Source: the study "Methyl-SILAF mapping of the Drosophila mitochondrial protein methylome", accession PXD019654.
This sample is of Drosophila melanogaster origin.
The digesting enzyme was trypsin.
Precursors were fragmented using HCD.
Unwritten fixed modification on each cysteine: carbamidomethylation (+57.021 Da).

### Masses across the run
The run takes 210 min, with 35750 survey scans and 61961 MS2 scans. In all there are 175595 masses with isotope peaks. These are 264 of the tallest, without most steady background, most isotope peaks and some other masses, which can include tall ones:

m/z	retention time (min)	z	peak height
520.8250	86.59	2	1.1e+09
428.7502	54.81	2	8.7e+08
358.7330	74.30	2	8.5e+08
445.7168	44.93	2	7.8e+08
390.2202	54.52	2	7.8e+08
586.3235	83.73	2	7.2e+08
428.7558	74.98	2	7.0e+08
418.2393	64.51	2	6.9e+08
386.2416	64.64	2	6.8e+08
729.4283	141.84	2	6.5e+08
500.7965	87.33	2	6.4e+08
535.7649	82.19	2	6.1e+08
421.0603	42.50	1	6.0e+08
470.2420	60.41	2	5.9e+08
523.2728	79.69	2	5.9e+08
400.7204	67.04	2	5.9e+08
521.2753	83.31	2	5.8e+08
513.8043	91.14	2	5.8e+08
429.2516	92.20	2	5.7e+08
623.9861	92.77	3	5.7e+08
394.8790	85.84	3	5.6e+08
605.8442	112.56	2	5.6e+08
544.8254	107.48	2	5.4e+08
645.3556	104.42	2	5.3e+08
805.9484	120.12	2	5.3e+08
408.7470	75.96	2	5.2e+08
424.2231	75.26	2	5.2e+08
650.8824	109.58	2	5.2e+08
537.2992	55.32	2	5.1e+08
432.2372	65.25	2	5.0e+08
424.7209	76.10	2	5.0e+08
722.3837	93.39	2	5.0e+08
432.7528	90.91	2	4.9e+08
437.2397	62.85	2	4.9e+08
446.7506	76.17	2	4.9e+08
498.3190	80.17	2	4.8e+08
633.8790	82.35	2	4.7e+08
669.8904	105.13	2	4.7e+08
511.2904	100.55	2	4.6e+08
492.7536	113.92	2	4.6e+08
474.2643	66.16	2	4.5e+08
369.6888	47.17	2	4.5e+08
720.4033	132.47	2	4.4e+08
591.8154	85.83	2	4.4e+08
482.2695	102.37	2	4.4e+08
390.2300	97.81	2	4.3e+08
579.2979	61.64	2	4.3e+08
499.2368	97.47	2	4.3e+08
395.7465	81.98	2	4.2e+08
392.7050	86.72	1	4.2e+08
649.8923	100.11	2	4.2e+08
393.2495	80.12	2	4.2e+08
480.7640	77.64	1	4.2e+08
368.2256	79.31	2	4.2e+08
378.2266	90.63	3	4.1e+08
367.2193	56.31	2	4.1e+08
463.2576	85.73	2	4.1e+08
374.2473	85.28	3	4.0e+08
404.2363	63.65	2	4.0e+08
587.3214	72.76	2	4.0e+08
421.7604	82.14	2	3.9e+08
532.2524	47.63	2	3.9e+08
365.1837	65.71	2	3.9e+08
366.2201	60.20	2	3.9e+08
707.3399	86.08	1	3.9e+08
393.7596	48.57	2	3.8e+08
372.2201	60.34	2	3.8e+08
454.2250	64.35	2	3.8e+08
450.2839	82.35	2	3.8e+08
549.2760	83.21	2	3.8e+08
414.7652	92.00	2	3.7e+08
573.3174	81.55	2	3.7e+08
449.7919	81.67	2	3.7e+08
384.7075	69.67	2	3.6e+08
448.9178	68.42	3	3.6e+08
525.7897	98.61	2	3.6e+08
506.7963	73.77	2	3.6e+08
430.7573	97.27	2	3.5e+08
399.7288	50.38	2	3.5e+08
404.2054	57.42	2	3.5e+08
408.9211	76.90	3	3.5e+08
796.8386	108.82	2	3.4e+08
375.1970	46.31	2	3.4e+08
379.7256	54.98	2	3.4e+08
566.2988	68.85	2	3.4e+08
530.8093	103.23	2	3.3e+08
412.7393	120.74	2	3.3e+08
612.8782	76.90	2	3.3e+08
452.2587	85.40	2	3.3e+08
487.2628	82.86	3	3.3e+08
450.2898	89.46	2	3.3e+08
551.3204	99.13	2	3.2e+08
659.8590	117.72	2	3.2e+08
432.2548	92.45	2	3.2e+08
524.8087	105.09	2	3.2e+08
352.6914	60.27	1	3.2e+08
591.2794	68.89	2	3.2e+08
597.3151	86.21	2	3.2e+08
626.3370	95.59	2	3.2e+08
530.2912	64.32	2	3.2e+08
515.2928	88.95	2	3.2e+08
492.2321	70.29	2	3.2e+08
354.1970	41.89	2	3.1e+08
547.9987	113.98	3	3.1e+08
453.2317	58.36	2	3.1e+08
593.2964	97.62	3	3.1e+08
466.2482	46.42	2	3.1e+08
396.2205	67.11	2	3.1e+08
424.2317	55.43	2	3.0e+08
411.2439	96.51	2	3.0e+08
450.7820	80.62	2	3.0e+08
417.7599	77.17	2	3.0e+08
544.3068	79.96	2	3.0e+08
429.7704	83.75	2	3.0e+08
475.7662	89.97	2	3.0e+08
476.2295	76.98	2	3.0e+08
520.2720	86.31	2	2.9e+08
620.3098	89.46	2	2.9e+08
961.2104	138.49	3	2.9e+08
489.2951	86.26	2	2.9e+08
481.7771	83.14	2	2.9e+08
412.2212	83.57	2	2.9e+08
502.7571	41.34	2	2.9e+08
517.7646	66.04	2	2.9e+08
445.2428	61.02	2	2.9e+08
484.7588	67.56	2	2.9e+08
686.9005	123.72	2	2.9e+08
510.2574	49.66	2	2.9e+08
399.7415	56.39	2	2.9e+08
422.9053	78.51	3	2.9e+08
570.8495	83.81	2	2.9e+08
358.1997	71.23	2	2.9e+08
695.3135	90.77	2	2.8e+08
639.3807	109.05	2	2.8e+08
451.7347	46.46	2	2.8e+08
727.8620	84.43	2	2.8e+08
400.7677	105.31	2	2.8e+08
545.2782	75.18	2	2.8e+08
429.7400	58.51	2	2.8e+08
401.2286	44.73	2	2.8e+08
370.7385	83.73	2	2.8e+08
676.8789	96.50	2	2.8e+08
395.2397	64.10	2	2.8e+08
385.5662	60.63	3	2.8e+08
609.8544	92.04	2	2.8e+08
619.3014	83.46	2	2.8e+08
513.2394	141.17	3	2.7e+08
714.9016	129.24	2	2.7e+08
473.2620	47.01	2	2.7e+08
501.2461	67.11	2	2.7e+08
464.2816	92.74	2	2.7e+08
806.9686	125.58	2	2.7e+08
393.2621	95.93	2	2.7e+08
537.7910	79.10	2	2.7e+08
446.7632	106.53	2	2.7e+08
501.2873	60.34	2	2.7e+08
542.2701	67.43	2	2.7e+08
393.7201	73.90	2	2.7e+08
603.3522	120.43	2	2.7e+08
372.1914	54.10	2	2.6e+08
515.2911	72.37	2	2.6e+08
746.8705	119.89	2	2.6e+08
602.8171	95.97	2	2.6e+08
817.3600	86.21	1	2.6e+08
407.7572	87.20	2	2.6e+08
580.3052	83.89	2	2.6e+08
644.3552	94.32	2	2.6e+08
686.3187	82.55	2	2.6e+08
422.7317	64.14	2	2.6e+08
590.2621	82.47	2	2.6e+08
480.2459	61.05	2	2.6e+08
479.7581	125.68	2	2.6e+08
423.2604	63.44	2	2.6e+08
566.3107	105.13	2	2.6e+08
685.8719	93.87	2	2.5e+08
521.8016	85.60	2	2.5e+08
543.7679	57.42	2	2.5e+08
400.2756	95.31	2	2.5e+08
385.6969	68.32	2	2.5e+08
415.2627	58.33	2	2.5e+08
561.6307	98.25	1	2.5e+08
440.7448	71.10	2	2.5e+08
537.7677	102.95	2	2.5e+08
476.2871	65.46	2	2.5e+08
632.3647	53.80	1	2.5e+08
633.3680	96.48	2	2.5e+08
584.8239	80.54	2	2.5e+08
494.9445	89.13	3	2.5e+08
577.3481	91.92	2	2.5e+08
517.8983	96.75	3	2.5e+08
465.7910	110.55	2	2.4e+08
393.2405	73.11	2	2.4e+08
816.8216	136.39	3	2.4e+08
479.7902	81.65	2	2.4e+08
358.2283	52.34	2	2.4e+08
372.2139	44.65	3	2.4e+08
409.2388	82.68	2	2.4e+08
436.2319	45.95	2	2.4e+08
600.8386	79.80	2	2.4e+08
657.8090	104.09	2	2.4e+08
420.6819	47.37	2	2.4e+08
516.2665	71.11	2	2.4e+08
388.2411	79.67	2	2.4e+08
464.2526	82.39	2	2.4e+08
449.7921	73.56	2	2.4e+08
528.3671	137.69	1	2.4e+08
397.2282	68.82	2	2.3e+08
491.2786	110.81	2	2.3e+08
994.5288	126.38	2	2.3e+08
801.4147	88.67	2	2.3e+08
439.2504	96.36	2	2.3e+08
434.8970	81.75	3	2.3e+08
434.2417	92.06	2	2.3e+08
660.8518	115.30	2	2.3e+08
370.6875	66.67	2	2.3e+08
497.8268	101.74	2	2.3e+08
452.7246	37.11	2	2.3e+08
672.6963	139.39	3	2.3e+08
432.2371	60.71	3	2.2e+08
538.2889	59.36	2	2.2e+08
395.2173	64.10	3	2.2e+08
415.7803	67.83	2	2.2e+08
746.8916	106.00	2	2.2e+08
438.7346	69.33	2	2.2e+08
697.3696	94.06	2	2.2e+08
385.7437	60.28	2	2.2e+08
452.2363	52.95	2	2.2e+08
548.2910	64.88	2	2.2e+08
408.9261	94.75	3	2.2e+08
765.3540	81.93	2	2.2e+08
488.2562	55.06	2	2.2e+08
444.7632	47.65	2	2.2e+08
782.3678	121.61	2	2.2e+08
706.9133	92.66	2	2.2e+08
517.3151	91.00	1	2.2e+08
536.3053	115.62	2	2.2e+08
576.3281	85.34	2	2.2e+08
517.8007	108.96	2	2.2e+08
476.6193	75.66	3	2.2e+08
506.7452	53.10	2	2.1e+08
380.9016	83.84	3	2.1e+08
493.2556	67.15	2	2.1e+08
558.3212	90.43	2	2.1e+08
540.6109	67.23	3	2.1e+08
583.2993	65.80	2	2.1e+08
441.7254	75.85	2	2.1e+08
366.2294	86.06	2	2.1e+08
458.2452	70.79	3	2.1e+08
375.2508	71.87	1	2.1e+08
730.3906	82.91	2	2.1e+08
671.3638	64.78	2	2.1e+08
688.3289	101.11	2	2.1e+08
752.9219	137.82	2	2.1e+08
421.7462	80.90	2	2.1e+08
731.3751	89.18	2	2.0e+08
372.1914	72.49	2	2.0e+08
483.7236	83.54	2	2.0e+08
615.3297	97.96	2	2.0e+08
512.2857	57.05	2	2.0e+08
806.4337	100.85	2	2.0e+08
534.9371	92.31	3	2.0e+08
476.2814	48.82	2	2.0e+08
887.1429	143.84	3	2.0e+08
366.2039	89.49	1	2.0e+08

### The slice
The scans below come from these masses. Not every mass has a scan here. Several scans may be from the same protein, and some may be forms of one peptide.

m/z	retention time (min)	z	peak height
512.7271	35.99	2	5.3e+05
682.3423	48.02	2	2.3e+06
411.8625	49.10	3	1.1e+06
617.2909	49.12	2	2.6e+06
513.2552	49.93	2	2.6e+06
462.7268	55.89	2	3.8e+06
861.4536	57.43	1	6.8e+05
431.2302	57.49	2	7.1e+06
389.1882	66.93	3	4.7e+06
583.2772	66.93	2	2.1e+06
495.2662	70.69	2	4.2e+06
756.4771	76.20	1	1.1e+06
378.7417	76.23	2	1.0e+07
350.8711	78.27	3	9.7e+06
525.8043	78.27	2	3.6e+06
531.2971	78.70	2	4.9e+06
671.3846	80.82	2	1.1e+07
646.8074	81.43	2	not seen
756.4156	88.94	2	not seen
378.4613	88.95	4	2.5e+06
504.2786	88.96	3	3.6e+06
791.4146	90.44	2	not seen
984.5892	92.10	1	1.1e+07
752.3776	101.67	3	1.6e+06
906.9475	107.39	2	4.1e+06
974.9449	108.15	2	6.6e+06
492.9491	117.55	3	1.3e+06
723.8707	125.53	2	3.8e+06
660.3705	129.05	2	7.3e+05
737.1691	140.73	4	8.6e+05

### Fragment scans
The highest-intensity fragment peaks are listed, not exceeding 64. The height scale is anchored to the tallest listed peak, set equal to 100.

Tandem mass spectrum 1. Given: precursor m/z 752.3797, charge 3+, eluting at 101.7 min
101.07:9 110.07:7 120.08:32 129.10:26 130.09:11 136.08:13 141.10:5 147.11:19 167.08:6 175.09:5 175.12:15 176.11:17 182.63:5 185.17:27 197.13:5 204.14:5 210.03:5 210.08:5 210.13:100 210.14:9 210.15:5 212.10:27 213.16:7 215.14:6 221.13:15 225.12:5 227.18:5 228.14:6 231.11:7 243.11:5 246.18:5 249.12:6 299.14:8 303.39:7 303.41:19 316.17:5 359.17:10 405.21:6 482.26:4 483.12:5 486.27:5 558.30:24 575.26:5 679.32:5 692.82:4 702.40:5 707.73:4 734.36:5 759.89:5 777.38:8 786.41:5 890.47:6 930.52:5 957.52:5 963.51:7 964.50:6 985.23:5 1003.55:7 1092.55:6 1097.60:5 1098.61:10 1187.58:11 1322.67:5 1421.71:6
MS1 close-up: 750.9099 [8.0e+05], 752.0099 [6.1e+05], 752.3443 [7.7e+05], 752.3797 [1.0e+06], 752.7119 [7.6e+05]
Potential peptides:
#1 FTTNQQLTDLENFNKANGAK at M+1 - 90%
From: Aminopeptidase (Dmel\CG31198, Q8IN25)
Fragment annotation:
immonium Q: 101.07
immonium F: 120.08
y1-H2O: 129.10
y1-NH3: 130.09
y1: 147.11
a2: 221.13
b2-H2O: 231.11
b2: 249.12
y9^2: 482.26
y7: 702.40
y9: 963.51
y10: 1092.55
y13: 1421.71

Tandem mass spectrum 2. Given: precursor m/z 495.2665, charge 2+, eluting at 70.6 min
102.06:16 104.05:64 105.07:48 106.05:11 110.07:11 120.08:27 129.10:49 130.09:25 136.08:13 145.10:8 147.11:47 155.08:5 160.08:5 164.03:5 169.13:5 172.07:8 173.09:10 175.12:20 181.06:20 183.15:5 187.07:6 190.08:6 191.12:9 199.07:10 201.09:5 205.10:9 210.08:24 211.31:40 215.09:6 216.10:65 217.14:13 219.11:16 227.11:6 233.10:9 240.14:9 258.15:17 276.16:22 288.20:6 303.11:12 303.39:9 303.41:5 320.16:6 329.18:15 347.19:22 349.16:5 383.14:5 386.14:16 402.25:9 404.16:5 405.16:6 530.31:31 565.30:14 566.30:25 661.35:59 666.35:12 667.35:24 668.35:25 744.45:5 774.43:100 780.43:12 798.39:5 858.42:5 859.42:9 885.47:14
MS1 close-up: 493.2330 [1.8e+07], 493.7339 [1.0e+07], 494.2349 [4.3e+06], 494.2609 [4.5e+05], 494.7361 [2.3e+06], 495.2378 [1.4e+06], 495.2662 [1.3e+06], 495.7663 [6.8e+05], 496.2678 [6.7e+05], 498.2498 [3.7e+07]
Potential peptides:
#1 SQLMQNIR - 99%
From: GH19483p (Dmel\CG9581, Q9W5W7)
Fragment annotation:
immonium M: 104.05
y1: 175.12
b2-NH3: 199.07
b2: 216.10
y2: 288.20
b3: 329.18
y3: 402.25
y4: 530.31
y5: 661.35
y6: 774.43
b7-NH3: 798.39
y7-NH3: 885.47

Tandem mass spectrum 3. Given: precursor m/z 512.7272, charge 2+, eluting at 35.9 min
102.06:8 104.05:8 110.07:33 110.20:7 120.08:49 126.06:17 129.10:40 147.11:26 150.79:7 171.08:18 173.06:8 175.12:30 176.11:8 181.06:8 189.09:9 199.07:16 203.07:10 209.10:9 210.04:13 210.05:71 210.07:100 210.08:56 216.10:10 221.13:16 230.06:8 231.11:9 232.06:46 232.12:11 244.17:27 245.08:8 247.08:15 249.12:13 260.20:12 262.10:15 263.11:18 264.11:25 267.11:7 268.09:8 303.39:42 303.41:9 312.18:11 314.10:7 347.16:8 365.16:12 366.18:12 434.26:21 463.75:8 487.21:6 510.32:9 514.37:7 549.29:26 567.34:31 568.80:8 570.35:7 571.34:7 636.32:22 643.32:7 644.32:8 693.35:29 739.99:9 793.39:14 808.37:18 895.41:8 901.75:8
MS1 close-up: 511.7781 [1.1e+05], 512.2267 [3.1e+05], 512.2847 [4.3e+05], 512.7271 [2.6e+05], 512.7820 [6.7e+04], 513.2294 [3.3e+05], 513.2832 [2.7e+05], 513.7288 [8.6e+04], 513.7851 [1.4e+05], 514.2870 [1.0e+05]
Potential peptides:
#1 ESDGSDSSLK - 99%
From: Aminopeptidase (Dmel\CG31198, Q8IN25)
Fragment annotation:
a1: 102.06
y1-H2O: 129.10
y1: 147.11
a2: 189.09
b2-H2O: 199.07
y2: 260.20
b3-H2O: 314.10
y4: 434.26
y5: 549.29
y6: 636.32
y7: 693.35
y8: 808.37
y9: 895.41

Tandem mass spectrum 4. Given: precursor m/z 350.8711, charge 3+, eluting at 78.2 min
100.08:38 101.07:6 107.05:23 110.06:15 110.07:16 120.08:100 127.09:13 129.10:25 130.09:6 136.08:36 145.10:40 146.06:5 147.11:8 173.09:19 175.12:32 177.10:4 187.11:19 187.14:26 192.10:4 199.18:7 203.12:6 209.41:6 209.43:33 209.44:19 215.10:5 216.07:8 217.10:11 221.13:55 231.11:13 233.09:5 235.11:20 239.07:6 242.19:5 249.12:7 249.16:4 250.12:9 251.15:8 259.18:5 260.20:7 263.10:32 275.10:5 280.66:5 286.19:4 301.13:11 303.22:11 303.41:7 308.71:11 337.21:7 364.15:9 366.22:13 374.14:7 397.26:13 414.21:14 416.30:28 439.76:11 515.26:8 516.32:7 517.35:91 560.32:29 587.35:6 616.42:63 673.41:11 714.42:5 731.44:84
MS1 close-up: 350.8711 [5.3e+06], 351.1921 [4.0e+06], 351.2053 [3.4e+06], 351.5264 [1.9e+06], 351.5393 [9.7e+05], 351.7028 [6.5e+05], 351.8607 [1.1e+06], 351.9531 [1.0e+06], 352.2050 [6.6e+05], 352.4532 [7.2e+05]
Potential peptides:
#1 ATFDVTLKR - 99%
From: Aminopeptidase (Dmel\CG31198, Q8IN25)
Fragment annotation:
immonium F: 120.08
a2: 145.10
b2: 173.09
y1: 175.12
DV-CO internal: 187.11
DV internal: 215.10
TF-CO internal: 221.13
TF-H2O internal: 231.11
FD-CO internal: 235.11
LK internal: 242.19
TF internal: 249.12
y4^2: 259.18
FD internal: 263.10
y2-NH3: 286.19
y2: 303.22
y5^2: 308.71
TFD internal: 364.15
y6^2: 366.22
y3: 416.30
y7^2: 439.76
y4: 517.35
y5: 616.42
y6-NH3: 714.42
y6: 731.44

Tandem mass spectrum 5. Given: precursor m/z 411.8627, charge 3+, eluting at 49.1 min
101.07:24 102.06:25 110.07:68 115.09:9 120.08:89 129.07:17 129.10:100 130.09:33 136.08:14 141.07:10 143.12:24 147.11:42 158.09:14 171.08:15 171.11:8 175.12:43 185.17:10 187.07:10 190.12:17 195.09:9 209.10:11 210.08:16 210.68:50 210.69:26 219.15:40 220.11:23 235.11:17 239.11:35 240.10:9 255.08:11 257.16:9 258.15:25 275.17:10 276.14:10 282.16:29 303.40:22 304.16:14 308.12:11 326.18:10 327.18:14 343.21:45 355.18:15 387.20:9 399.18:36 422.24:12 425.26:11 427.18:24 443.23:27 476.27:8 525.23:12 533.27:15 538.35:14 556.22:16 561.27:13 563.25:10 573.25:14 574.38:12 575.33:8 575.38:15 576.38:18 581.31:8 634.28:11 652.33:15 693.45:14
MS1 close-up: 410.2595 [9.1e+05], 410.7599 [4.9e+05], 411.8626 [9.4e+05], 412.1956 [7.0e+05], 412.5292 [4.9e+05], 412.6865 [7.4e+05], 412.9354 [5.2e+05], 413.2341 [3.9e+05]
Potential peptides:
#1 HTMGEQQFQK - 99%
From: Aminopeptidase (Dmel\CG31198, Q8IN25)
Fragment annotation:
immonium Q: 101.07
immonium E: 102.06
immonium H: 110.07
immonium F: 120.08
y1-H2O: 129.10
y1-NH3: 130.09
y1: 147.11
b2: 239.11
y2-H2O: 257.16
y2-NH3: 258.15
y2: 275.17
a4: 399.18
y3: 422.24
b4: 427.18
y4-NH3: 533.27
b5: 556.22

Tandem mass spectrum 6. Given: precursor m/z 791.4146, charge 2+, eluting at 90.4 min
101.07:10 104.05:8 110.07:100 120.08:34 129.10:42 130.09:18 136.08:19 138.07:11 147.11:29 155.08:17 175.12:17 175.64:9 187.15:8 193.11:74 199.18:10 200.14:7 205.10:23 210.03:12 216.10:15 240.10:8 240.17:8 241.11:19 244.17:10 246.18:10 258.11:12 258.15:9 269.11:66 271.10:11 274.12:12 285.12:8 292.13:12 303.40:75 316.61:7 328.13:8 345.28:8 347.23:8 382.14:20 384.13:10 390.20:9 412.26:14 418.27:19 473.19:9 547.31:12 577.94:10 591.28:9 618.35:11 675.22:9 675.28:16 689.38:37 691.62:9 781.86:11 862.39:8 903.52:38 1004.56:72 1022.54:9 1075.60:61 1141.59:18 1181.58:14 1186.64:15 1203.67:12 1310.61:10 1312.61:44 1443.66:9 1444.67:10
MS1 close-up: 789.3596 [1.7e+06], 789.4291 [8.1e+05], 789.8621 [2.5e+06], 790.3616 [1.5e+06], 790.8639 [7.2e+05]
Potential peptides:
#1 FGSSQATLTAAEATVK - 99%
From: Aminopeptidase (Dmel\CG31198, Q8IN25)
Fragment annotation:
immonium Q: 101.07
immonium F: 120.08
y1-H2O: 129.10
y1-NH3: 130.09
y1: 147.11
b2: 205.10
y2: 246.18
b3-H2O: 274.12
b3: 292.13
y3: 347.23
y4: 418.27
y5: 547.31
y6: 618.35
y7: 689.38
y9: 903.52
y10: 1004.56
y11: 1075.60
y12-NH3: 1186.64
y12: 1203.67

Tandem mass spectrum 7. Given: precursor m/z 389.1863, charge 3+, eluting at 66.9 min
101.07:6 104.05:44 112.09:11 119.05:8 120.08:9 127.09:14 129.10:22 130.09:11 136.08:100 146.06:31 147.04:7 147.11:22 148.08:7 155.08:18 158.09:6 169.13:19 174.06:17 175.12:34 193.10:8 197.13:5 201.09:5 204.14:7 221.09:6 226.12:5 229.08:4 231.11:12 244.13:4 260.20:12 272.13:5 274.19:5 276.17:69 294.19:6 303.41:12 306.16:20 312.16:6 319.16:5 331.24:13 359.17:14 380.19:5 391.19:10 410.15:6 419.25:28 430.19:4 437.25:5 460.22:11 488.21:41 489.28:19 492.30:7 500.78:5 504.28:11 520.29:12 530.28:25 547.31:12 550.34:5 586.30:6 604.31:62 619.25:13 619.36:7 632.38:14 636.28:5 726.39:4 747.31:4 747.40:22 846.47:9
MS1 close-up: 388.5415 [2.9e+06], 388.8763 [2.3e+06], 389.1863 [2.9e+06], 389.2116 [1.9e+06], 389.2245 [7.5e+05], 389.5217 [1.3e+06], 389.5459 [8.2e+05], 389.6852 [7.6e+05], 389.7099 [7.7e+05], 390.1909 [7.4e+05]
Potential peptides:
#1 SRDEMQLMR - 90%
From: GH19483p (Dmel\CG9581, Q9W5W7)
Fragment annotation:
immonium Q: 101.07
immonium M: 104.05
immonium R-NH3: 112.09
y1-NH3: 158.09
y1: 175.12
y2: 306.16
b3: 359.17
y3: 419.25
a4: 460.22
b4: 488.21
y4-NH3: 530.28
y4: 547.31
b5: 619.25
b6: 747.31
Likely also present: YGPVDKLDTR (3+), giving b2 221.09, y2 276.17, y3 391.19, y4 504.28, y5 632.38, y6 747.40, y7 846.47

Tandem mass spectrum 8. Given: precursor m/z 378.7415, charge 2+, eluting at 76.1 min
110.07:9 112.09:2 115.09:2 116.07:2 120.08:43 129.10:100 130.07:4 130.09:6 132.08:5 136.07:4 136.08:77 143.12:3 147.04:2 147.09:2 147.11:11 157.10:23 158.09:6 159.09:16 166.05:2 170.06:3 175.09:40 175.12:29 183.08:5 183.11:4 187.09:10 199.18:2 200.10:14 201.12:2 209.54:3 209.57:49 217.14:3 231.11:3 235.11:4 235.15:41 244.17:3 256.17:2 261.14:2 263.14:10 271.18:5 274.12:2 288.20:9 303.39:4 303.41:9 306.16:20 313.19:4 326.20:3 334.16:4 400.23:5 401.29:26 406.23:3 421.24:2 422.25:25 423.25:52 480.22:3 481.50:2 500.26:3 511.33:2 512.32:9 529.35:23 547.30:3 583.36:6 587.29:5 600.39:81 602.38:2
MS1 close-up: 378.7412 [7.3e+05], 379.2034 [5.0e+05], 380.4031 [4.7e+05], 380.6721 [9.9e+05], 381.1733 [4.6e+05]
Potential peptides:
#1 GVAQILR - 99%
From: GH19483p (Dmel\CG9581, Q9W5W7)
Fragment annotation:
immonium R-NH3: 112.09
a2: 129.10
b2: 157.10
y1-NH3: 158.09
y1: 175.12
y2-NH3: 271.18
y2: 288.20
AQI internal: 313.19
y3: 401.29
y4-H2O: 511.33
y4-NH3: 512.32
y4: 529.35
y5-NH3: 583.36
y5: 600.39

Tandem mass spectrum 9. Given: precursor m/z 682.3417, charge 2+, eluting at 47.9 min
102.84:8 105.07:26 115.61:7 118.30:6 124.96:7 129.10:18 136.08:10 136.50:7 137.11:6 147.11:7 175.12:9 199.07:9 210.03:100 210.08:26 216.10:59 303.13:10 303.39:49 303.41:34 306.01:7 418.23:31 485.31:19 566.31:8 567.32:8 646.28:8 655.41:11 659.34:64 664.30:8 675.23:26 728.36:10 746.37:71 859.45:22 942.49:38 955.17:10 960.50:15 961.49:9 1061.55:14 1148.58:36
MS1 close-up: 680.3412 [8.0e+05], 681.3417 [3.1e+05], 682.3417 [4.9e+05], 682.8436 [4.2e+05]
Potential peptides:
#1 SQSTTISPGSPSSK - 99%
From: GH19483p (Dmel\CG9581, Q9W5W7)
Fragment annotation:
y1-H2O: 129.10
y1: 147.11
b2-NH3: 199.07
b2: 216.10
b3: 303.13
y4: 418.23
y7: 659.34
y8-H2O: 728.36
y8: 746.37
y9: 859.45
y10-H2O: 942.49
y10: 960.50
y11: 1061.55
y12: 1148.58

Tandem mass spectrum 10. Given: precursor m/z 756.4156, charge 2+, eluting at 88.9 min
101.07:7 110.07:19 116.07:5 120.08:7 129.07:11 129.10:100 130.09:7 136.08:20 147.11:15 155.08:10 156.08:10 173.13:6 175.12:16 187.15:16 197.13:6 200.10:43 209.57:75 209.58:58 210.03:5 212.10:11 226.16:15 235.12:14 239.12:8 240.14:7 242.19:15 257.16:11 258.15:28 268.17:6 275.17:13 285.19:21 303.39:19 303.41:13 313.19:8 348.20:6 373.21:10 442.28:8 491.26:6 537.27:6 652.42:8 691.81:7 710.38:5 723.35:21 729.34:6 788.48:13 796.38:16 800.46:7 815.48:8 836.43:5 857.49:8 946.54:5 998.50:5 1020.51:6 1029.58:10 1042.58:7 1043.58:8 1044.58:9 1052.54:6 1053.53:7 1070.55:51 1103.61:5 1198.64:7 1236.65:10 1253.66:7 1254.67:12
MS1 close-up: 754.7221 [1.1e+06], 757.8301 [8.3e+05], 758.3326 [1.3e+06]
Potential peptides:
#1 AGALKPHIWFDQK at M+1 - 99%
From: GH19483p (Dmel\CG9581, Q9W5W7)
Fragment annotation:
a2: 101.07
immonium H: 110.07
immonium F: 120.08
b2: 129.07
y1-H2O: 129.10
y1-NH3: 130.09
y1: 147.11
b3: 200.10
y2-H2O: 257.16
y2-NH3: 258.15
y2: 275.17
a4: 285.19
b4: 313.19
PHI internal: 348.20
y4: 537.27
y5: 723.35
b8: 788.48
PHIWFD internal: 796.38
y6: 836.43
y8-H2O: 1052.54
y8-NH3: 1053.53
y8: 1070.55
b10-H2O: 1103.61
y9: 1198.64
b11: 1236.65

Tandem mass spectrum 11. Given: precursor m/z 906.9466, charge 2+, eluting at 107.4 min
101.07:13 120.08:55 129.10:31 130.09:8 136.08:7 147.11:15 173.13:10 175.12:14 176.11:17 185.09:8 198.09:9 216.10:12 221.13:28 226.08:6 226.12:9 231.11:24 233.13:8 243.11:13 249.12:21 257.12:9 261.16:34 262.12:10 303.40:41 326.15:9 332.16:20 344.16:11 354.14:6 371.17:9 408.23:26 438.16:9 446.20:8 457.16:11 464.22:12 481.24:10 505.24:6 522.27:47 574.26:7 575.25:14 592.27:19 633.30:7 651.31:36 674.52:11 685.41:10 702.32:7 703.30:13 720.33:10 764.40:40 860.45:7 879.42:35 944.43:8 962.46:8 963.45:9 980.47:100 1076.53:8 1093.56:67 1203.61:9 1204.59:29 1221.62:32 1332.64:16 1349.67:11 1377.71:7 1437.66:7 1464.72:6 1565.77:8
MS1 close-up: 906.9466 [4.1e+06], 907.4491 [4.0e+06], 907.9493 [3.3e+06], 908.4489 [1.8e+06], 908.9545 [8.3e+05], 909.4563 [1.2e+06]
Potential peptides:
#1 FTTNQQLTDLENFNK - 99%
From: Aminopeptidase (Dmel\CG31198, Q8IN25)
Fragment annotation:
immonium Q: 101.07
immonium F: 120.08
y1-H2O: 129.10
y1-NH3: 130.09
y1: 147.11
TN-H2O internal: 198.09
TN internal: 216.10
a2: 221.13
b2-H2O: 231.11
NQ internal: 243.11
b2: 249.12
QQ internal: 257.12
y2: 261.16
NF internal: 262.12
TNQ-H2O internal: 326.15
b3-H2O: 332.16
TNQ internal: 344.16
NQQ internal: 371.17
y3: 408.23
b4-H2O: 446.20
b4: 464.22
y4-NH3: 505.24
y4: 522.27
b5-H2O: 574.26
b5-NH3: 575.25
b5: 592.27
y5-H2O: 633.30
y5: 651.31
b6-H2O: 702.32
b6-NH3: 703.30
b6: 720.33
y6: 764.40
y7: 879.42
y8-H2O: 962.46
y8-NH3: 963.45
y8: 980.47
y9-NH3: 1076.53
y9: 1093.56
y10-H2O: 1203.61
y10-NH3: 1204.59
y10: 1221.62
y11-NH3: 1332.64
y11: 1349.67

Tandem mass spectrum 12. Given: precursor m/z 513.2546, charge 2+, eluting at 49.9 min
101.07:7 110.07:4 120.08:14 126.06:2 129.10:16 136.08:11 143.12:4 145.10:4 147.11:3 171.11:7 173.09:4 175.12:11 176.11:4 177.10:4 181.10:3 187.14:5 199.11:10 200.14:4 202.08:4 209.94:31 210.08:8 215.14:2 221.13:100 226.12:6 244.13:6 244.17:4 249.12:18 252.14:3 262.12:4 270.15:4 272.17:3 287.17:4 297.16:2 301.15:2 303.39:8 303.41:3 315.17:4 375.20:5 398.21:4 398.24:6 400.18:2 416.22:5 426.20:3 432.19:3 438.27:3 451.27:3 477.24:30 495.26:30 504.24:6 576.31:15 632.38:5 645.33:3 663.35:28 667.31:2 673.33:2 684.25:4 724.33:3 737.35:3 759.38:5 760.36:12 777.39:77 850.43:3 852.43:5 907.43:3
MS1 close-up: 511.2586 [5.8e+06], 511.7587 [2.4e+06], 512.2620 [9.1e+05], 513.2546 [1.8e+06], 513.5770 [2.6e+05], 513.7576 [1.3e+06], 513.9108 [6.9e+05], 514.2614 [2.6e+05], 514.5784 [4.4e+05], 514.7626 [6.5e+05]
Potential peptides:
#1 TFNSVSNTR - 99%
From: Aminopeptidase (Dmel\CG31198, Q8IN25)
Fragment annotation:
immonium F: 120.08
y1: 175.12
NS internal: 202.08
a2: 221.13
b2: 249.12
FN internal: 262.12
NSV internal: 301.15
b4-H2O: 432.19
y4: 477.24
y5: 576.31
y6-H2O: 645.33
y6: 663.35
y7-H2O: 759.38
y7-NH3: 760.36
y7: 777.39
y8-NH3: 907.43
Likely also present: AGVDKGTDAGYEAER (3+), giving y3 375.20, y4 504.24, y5 667.31, y6 724.33

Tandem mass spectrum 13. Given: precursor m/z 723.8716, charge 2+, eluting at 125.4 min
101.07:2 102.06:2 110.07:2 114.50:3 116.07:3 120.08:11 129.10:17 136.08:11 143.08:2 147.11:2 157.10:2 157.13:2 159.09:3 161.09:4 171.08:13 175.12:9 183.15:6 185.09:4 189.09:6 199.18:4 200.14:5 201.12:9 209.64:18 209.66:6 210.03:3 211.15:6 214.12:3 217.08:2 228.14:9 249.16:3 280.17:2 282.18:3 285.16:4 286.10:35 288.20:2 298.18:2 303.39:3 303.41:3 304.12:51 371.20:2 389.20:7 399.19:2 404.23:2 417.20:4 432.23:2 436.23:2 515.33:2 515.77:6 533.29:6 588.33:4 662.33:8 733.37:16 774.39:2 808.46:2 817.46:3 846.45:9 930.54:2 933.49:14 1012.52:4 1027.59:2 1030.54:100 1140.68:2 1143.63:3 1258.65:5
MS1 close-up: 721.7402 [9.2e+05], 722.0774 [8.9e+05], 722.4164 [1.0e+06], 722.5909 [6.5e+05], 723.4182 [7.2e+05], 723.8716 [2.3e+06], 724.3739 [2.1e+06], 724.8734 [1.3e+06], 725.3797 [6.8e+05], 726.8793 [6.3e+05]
Potential peptides:
#1 STDLPSLAENMLR - 99%
From: GH19483p (Dmel\CG9581, Q9W5W7)
Fragment annotation:
immonium E: 102.06
PS-CO internal: 157.10
a2: 161.09
b2-H2O: 171.08
y1: 175.12
LP-CO internal: 183.15
PS internal: 185.09
b2: 189.09
SL internal: 201.12
LP internal: 211.15
TD internal: 217.08
LPS-H2O internal: 280.17
b3-H2O: 286.10
y2: 288.20
LPS internal: 298.18
b3: 304.12
a4: 389.20
b4-H2O: 399.19
b4: 417.20
y9^2: 515.77
y4: 533.29
y5: 662.33
y6: 733.37
y7: 846.45
y8: 933.49
y9-H2O: 1012.52
y9: 1030.54
y10: 1143.63
y11: 1258.65

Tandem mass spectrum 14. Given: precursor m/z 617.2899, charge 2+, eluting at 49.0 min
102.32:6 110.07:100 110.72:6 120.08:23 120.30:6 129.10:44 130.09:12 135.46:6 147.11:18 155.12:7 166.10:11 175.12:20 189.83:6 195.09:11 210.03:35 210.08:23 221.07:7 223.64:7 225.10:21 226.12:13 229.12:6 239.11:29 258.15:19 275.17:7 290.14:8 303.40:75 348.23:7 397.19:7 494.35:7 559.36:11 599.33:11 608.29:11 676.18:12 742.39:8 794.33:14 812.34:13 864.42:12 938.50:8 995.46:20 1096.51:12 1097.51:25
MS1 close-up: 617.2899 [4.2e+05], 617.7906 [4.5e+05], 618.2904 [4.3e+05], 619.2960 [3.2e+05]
Same neutral mass as scan 5, in a different charge state and at about the same time. The peaks in common include scan 5's b2, y1 and y2.
Potential peptides:
#1 HTMGEQQFQK - 99%
From: Aminopeptidase (Dmel\CG31198, Q8IN25)
Fragment annotation:
immonium H: 110.07
immonium F: 120.08
y1-H2O: 129.10
y1-NH3: 130.09
y1: 147.11
b2: 239.11
y2-NH3: 258.15
y2: 275.17
precursor-H2O^2: 608.29
b7-H2O: 794.33
b7: 812.34
y7: 864.42
y8: 995.46
y9: 1096.51

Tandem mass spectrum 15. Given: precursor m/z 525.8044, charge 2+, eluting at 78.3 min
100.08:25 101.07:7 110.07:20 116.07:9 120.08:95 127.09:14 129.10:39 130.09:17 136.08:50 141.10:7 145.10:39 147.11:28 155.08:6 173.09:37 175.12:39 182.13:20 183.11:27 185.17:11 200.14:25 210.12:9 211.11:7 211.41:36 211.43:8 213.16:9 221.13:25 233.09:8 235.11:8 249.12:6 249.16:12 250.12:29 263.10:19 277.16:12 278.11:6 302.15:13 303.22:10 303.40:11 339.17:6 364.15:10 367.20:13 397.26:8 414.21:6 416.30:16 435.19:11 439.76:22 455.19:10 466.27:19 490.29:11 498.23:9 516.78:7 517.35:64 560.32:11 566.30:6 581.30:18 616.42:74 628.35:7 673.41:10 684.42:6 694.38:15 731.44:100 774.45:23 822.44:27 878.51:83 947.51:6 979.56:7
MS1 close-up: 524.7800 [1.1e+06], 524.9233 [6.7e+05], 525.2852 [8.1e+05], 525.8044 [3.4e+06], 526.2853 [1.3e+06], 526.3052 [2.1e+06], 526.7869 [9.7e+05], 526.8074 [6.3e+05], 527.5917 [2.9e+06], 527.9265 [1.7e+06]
The same neutral mass as scan 4, at another charge and at about the same time. Shared peaks include scan 4's b2, y1, y2, y3, y4, y5, y6 and y7^2.
Potential peptides:
#1 ATFDVTLKR - 99%
From: Aminopeptidase (Dmel\CG31198, Q8IN25)
Fragment annotation:
immonium F: 120.08
a2: 145.10
b2-H2O: 155.08
b2: 173.09
y1: 175.12
TF-CO internal: 221.13
FD-CO internal: 235.11
TF internal: 249.12
FD internal: 263.10
b3-H2O: 302.15
y2: 303.22
TFD internal: 364.15
y3: 416.30
b4: 435.19
y7^2: 439.76
y8^2: 490.29
y4: 517.35
y5: 616.42
y6: 731.44
y7: 878.51
y8: 979.56

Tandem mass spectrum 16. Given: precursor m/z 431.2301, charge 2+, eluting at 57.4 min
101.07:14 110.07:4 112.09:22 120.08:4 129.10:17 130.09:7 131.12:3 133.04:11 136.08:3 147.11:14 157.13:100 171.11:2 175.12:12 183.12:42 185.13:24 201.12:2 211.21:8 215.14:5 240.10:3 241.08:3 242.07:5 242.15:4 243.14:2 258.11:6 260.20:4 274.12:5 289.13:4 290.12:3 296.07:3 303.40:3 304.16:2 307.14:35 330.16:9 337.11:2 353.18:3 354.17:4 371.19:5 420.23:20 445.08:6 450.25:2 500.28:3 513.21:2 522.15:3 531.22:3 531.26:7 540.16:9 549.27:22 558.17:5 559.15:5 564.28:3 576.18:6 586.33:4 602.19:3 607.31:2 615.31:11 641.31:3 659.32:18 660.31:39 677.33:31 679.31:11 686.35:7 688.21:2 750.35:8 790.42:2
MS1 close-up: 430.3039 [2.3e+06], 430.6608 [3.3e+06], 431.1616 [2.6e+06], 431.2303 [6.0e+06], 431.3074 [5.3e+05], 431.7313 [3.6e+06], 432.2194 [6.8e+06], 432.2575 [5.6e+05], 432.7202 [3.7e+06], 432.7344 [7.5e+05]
Potential peptides:
#1 ALQELCK - 99%
From: GH19483p (Dmel\CG9581, Q9W5W7)
Fragment annotation:
immonium Q: 101.07
y1-H2O: 129.10
y1-NH3: 130.09
immonium C(cam): 133.04
y1: 147.11
a2: 157.13
b2: 185.13
EL-CO internal: 215.14
QE-H2O internal: 240.10
LQ internal: 242.15
EL internal: 243.14
QE internal: 258.11
LC internal: 274.12
y2-H2O: 289.13
y2-NH3: 290.12
y2: 307.14
y5-H2O^2: 330.16
LQE-H2O internal: 353.18
LQE internal: 371.19
y3: 420.23
QELC internal: 531.22
y4-H2O: 531.26
y4: 549.27
y5-H2O: 659.32
y5-NH3: 660.31
y5: 677.33
y6: 790.42

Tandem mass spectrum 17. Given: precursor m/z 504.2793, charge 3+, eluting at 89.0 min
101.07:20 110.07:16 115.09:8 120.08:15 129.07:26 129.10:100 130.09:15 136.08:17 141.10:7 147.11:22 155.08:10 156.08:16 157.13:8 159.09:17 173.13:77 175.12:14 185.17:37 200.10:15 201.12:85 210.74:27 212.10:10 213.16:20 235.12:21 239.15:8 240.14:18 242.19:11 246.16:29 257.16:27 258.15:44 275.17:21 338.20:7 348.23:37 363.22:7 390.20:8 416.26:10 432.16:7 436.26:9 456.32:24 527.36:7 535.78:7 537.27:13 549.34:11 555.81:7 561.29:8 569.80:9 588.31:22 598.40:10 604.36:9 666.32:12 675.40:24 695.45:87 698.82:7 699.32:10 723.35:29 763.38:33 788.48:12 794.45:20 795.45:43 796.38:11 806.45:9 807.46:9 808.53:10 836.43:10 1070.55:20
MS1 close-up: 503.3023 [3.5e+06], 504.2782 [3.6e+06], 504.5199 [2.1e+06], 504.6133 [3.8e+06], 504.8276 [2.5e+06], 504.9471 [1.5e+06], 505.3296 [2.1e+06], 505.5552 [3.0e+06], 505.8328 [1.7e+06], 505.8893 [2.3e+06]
Potential peptides:
#1 AGALKPHIWFDQK - 99%
From: GH19483p (Dmel\CG9581, Q9W5W7)
Fragment annotation:
a2: 101.07
immonium H: 110.07
immonium F: 120.08
b2: 129.07
y1-H2O: 129.10
y1-NH3: 130.09
y1: 147.11
immonium W: 159.09
b3: 200.10
y2-H2O: 257.16
y2-NH3: 258.15
y2: 275.17
b7^2: 338.20
KPH internal: 363.22
y3: 390.20
y8^2: 535.78
y4: 537.27
b7: 675.40
y5: 723.35
b8: 788.48
PHIWFD internal: 796.38
y6: 836.43
y8: 1070.55

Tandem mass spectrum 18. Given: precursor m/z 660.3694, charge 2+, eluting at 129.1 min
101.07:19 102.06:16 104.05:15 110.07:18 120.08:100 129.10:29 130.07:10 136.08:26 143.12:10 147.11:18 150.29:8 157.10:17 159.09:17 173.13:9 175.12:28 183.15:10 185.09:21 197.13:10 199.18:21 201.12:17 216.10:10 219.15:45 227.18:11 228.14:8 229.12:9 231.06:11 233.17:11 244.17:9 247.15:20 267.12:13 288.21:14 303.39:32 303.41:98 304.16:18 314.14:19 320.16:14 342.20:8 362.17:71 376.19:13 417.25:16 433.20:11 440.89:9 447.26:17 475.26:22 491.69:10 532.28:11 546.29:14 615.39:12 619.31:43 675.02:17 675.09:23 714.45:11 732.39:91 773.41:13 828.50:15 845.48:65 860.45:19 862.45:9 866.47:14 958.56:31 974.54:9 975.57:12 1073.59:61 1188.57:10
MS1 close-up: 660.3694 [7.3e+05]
Potential peptides:
#1 VFDLIISDEIR - 99%
From: Aminopeptidase (Dmel\CG31198, Q8IN25)
Fragment annotation:
immonium E: 102.06
immonium F: 120.08
IS-CO internal: 173.13
y1: 175.12
LI-CO internal: 199.18
IS internal: 201.12
a2: 219.15
LI internal: 227.18
DL internal: 229.12
b2: 247.15
y2: 288.21
DLI internal: 342.20
b3: 362.17
FDL internal: 376.19
y3: 417.25
a4: 447.26
b4: 475.26
y4: 532.28
y5: 619.31
y6: 732.39
y7: 845.48
y8: 958.56
y9: 1073.59

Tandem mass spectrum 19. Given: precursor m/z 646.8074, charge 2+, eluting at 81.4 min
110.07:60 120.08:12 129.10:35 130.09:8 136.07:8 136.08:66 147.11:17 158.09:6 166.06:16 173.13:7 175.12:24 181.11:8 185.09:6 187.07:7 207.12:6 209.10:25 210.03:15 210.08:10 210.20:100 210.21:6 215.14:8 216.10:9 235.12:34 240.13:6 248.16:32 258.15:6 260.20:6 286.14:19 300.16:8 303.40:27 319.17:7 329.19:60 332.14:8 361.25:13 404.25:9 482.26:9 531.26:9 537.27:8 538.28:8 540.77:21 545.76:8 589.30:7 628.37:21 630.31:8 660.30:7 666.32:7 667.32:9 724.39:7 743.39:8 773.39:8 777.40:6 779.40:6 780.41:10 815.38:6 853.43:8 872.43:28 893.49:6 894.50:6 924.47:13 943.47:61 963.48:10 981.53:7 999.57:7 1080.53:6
Potential peptides:
#1 DPHAELWDGPR - 99%
From: GH19483p (Dmel\CG9581, Q9W5W7)
Fragment annotation:
immonium H: 110.07
y1-NH3: 158.09
y1: 175.12
a2: 185.09
y3: 329.19
b3-H2O: 332.14
y9^2: 540.77
y10^2: 589.30
y5: 630.31
y6: 743.39
y7: 872.43
y8: 943.47
y9: 1080.53

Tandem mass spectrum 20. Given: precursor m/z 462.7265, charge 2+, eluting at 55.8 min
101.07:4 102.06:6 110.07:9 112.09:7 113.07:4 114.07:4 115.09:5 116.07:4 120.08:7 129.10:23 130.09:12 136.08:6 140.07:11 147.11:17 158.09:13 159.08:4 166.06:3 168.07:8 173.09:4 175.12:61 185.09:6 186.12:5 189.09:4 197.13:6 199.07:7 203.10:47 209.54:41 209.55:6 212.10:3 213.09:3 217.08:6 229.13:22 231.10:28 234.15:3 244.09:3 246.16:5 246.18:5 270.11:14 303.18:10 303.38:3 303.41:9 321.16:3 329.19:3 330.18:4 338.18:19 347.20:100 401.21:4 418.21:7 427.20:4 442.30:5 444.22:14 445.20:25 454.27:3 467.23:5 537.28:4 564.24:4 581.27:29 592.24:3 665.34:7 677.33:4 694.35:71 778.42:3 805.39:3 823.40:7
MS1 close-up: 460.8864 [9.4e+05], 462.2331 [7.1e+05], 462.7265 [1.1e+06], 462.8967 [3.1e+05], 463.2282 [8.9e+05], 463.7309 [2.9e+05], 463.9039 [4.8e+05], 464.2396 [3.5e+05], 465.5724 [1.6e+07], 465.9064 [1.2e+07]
Potential peptides:
#1 TELNEYR - 99%
From: Aminopeptidase (Dmel\CG31198, Q8IN25)
Fragment annotation:
immonium E: 102.06
immonium R-NH3: 112.09
immonium Y: 136.08
y1-NH3: 158.09
y1: 175.12
a2: 203.10
b2-H2O: 213.09
b2: 231.10
y2-NH3: 321.16
y2: 338.18
y3: 467.23
y4-NH3: 564.24
y4: 581.27
y5-NH3: 677.33
y5: 694.35
y6-H2O: 805.39
y6: 823.40

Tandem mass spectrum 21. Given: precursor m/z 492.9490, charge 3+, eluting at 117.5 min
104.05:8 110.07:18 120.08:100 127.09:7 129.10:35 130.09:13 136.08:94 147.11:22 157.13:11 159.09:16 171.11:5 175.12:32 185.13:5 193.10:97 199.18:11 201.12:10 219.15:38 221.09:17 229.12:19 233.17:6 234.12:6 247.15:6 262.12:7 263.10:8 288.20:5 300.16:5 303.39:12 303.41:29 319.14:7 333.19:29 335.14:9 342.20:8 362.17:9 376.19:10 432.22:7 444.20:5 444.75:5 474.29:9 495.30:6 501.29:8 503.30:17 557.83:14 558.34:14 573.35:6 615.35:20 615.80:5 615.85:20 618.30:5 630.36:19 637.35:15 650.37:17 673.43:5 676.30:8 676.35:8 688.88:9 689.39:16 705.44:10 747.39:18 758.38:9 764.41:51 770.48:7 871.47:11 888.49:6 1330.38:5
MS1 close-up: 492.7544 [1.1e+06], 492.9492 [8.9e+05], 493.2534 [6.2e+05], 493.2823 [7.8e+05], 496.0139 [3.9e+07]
Potential peptides:
#1 VFDLIISDEIRR at M+1 - 99%
From: Aminopeptidase (Dmel\CG31198, Q8IN25)
Fragment annotation:
immonium F: 120.08
y1: 175.12
a2: 219.15
b2: 247.15
DLI internal: 342.20
b3: 362.17
FDL internal: 376.19
y7^2: 444.75
y8^2: 501.29
y9^2: 557.83
y9^2+i: 558.34
y4: 573.35
y10^2: 615.35
y10^2+i: 615.85
y11^2: 688.88
y11^2+i: 689.39
y6-NH3: 758.38
y7-NH3: 871.47
y7: 888.49

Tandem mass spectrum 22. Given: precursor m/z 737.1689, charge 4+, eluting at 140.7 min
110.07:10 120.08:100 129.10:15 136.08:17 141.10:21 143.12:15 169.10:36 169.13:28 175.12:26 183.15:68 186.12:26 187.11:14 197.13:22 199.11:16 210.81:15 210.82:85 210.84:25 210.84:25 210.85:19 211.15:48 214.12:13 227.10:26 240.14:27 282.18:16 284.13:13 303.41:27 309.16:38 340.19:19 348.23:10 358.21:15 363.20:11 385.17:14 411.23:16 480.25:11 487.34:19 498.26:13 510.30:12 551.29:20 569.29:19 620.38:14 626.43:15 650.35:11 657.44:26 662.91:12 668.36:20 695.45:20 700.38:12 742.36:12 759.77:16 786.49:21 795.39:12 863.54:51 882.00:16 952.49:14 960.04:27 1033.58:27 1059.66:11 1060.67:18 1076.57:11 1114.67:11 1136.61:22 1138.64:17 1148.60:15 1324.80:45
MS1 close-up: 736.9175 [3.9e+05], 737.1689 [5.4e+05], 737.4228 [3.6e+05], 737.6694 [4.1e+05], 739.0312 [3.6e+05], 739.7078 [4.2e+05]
Potential peptides:
#1 TGPELAVPLFGVTEAHPLSQLEAVLAKR at M+2 - 90%
From: GH19483p (Dmel\CG9581, Q9W5W7)
Fragment annotation:
immonium H: 110.07
immonium F: 120.08
y1: 175.12
GPE internal: 284.13
PEL internal: 340.19
PLF internal: 358.21
b4: 385.17
PELA internal: 411.23
b5-H2O: 480.25
y4: 487.34
b5: 498.26
PELAV internal: 510.30
b6-H2O: 551.29
b6: 569.29
b7-H2O: 650.35
y6: 657.44
y12^2: 662.91
b7: 668.36
y7: 786.49
y16^2: 882.00
y18^2: 960.04
y19^2: 1033.58
y10: 1114.67
y21^2: 1138.64
y12: 1324.80

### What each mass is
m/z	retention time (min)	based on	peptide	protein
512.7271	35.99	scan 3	ESDGSDSSLK	Aminopeptidase (Q8IN25)
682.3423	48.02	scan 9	SQSTTISPGSPSSK	GH19483p (Q9W5W7)
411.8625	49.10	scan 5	HTMGEQQFQK	Aminopeptidase (Q8IN25)
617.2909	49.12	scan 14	HTMGEQQFQK	Aminopeptidase (Q8IN25)
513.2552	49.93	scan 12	TFNSVSNTR	Aminopeptidase (Q8IN25)
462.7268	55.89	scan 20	TELNEYR	Aminopeptidase (Q8IN25)
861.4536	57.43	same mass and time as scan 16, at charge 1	ALQELCK	GH19483p (Q9W5W7)
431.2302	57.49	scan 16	ALQELCK	GH19483p (Q9W5W7)
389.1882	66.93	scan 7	SRDEMQLMR	GH19483p (Q9W5W7)
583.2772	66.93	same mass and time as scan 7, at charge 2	SRDEMQLMR	GH19483p (Q9W5W7)
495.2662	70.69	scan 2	SQLMQNIR	GH19483p (Q9W5W7)
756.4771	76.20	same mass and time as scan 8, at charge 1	GVAQILR	GH19483p (Q9W5W7)
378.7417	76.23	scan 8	GVAQILR	GH19483p (Q9W5W7)
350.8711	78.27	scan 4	ATFDVTLKR	Aminopeptidase (Q8IN25)
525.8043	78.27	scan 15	ATFDVTLKR	Aminopeptidase (Q8IN25)
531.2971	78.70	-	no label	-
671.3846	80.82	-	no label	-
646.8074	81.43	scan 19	DPHAELWDGPR	GH19483p (Q9W5W7)
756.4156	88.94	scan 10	AGALKPHIWFDQK at M+1	GH19483p (Q9W5W7)
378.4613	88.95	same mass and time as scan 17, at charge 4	AGALKPHIWFDQK	GH19483p (Q9W5W7)
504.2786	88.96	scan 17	AGALKPHIWFDQK	GH19483p (Q9W5W7)
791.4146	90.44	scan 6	FGSSQATLTAAEATVK	Aminopeptidase (Q8IN25)
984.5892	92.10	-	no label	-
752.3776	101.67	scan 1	FTTNQQLTDLENFNKANGAK at M+1	Aminopeptidase (Q8IN25)
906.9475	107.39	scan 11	FTTNQQLTDLENFNK	Aminopeptidase (Q8IN25)
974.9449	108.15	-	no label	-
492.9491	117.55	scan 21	VFDLIISDEIRR at M+1	Aminopeptidase (Q8IN25)
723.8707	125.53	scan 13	STDLPSLAENMLR	GH19483p (Q9W5W7)
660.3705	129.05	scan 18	VFDLIISDEIR	Aminopeptidase (Q8IN25)
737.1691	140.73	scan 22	TGPELAVPLFGVTEAHPLSQLEAVLAKR at M+2	GH19483p (Q9W5W7)

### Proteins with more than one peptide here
- Scans 1, 3, 4, 5, 6, 11, 12, 14, 15, 18, 20 and 21: 10 peptides of Aminopeptidase (Dmel\CG31198, Q8IN25). These scans cover residues 36-42, 201-209, 212-220, 451-460, 532-541, 795-806 and 859-894 of its 940 residues.
- Scans 2, 7, 8, 9, 10, 13, 16, 17, 19 and 22: 9 peptides of GH19483p (Dmel\CG9581, Q9W5W7). These scans cover residues 32-45, 55-61, 98-105, 182-246, 270-278 and 525-531 of its 545 residues.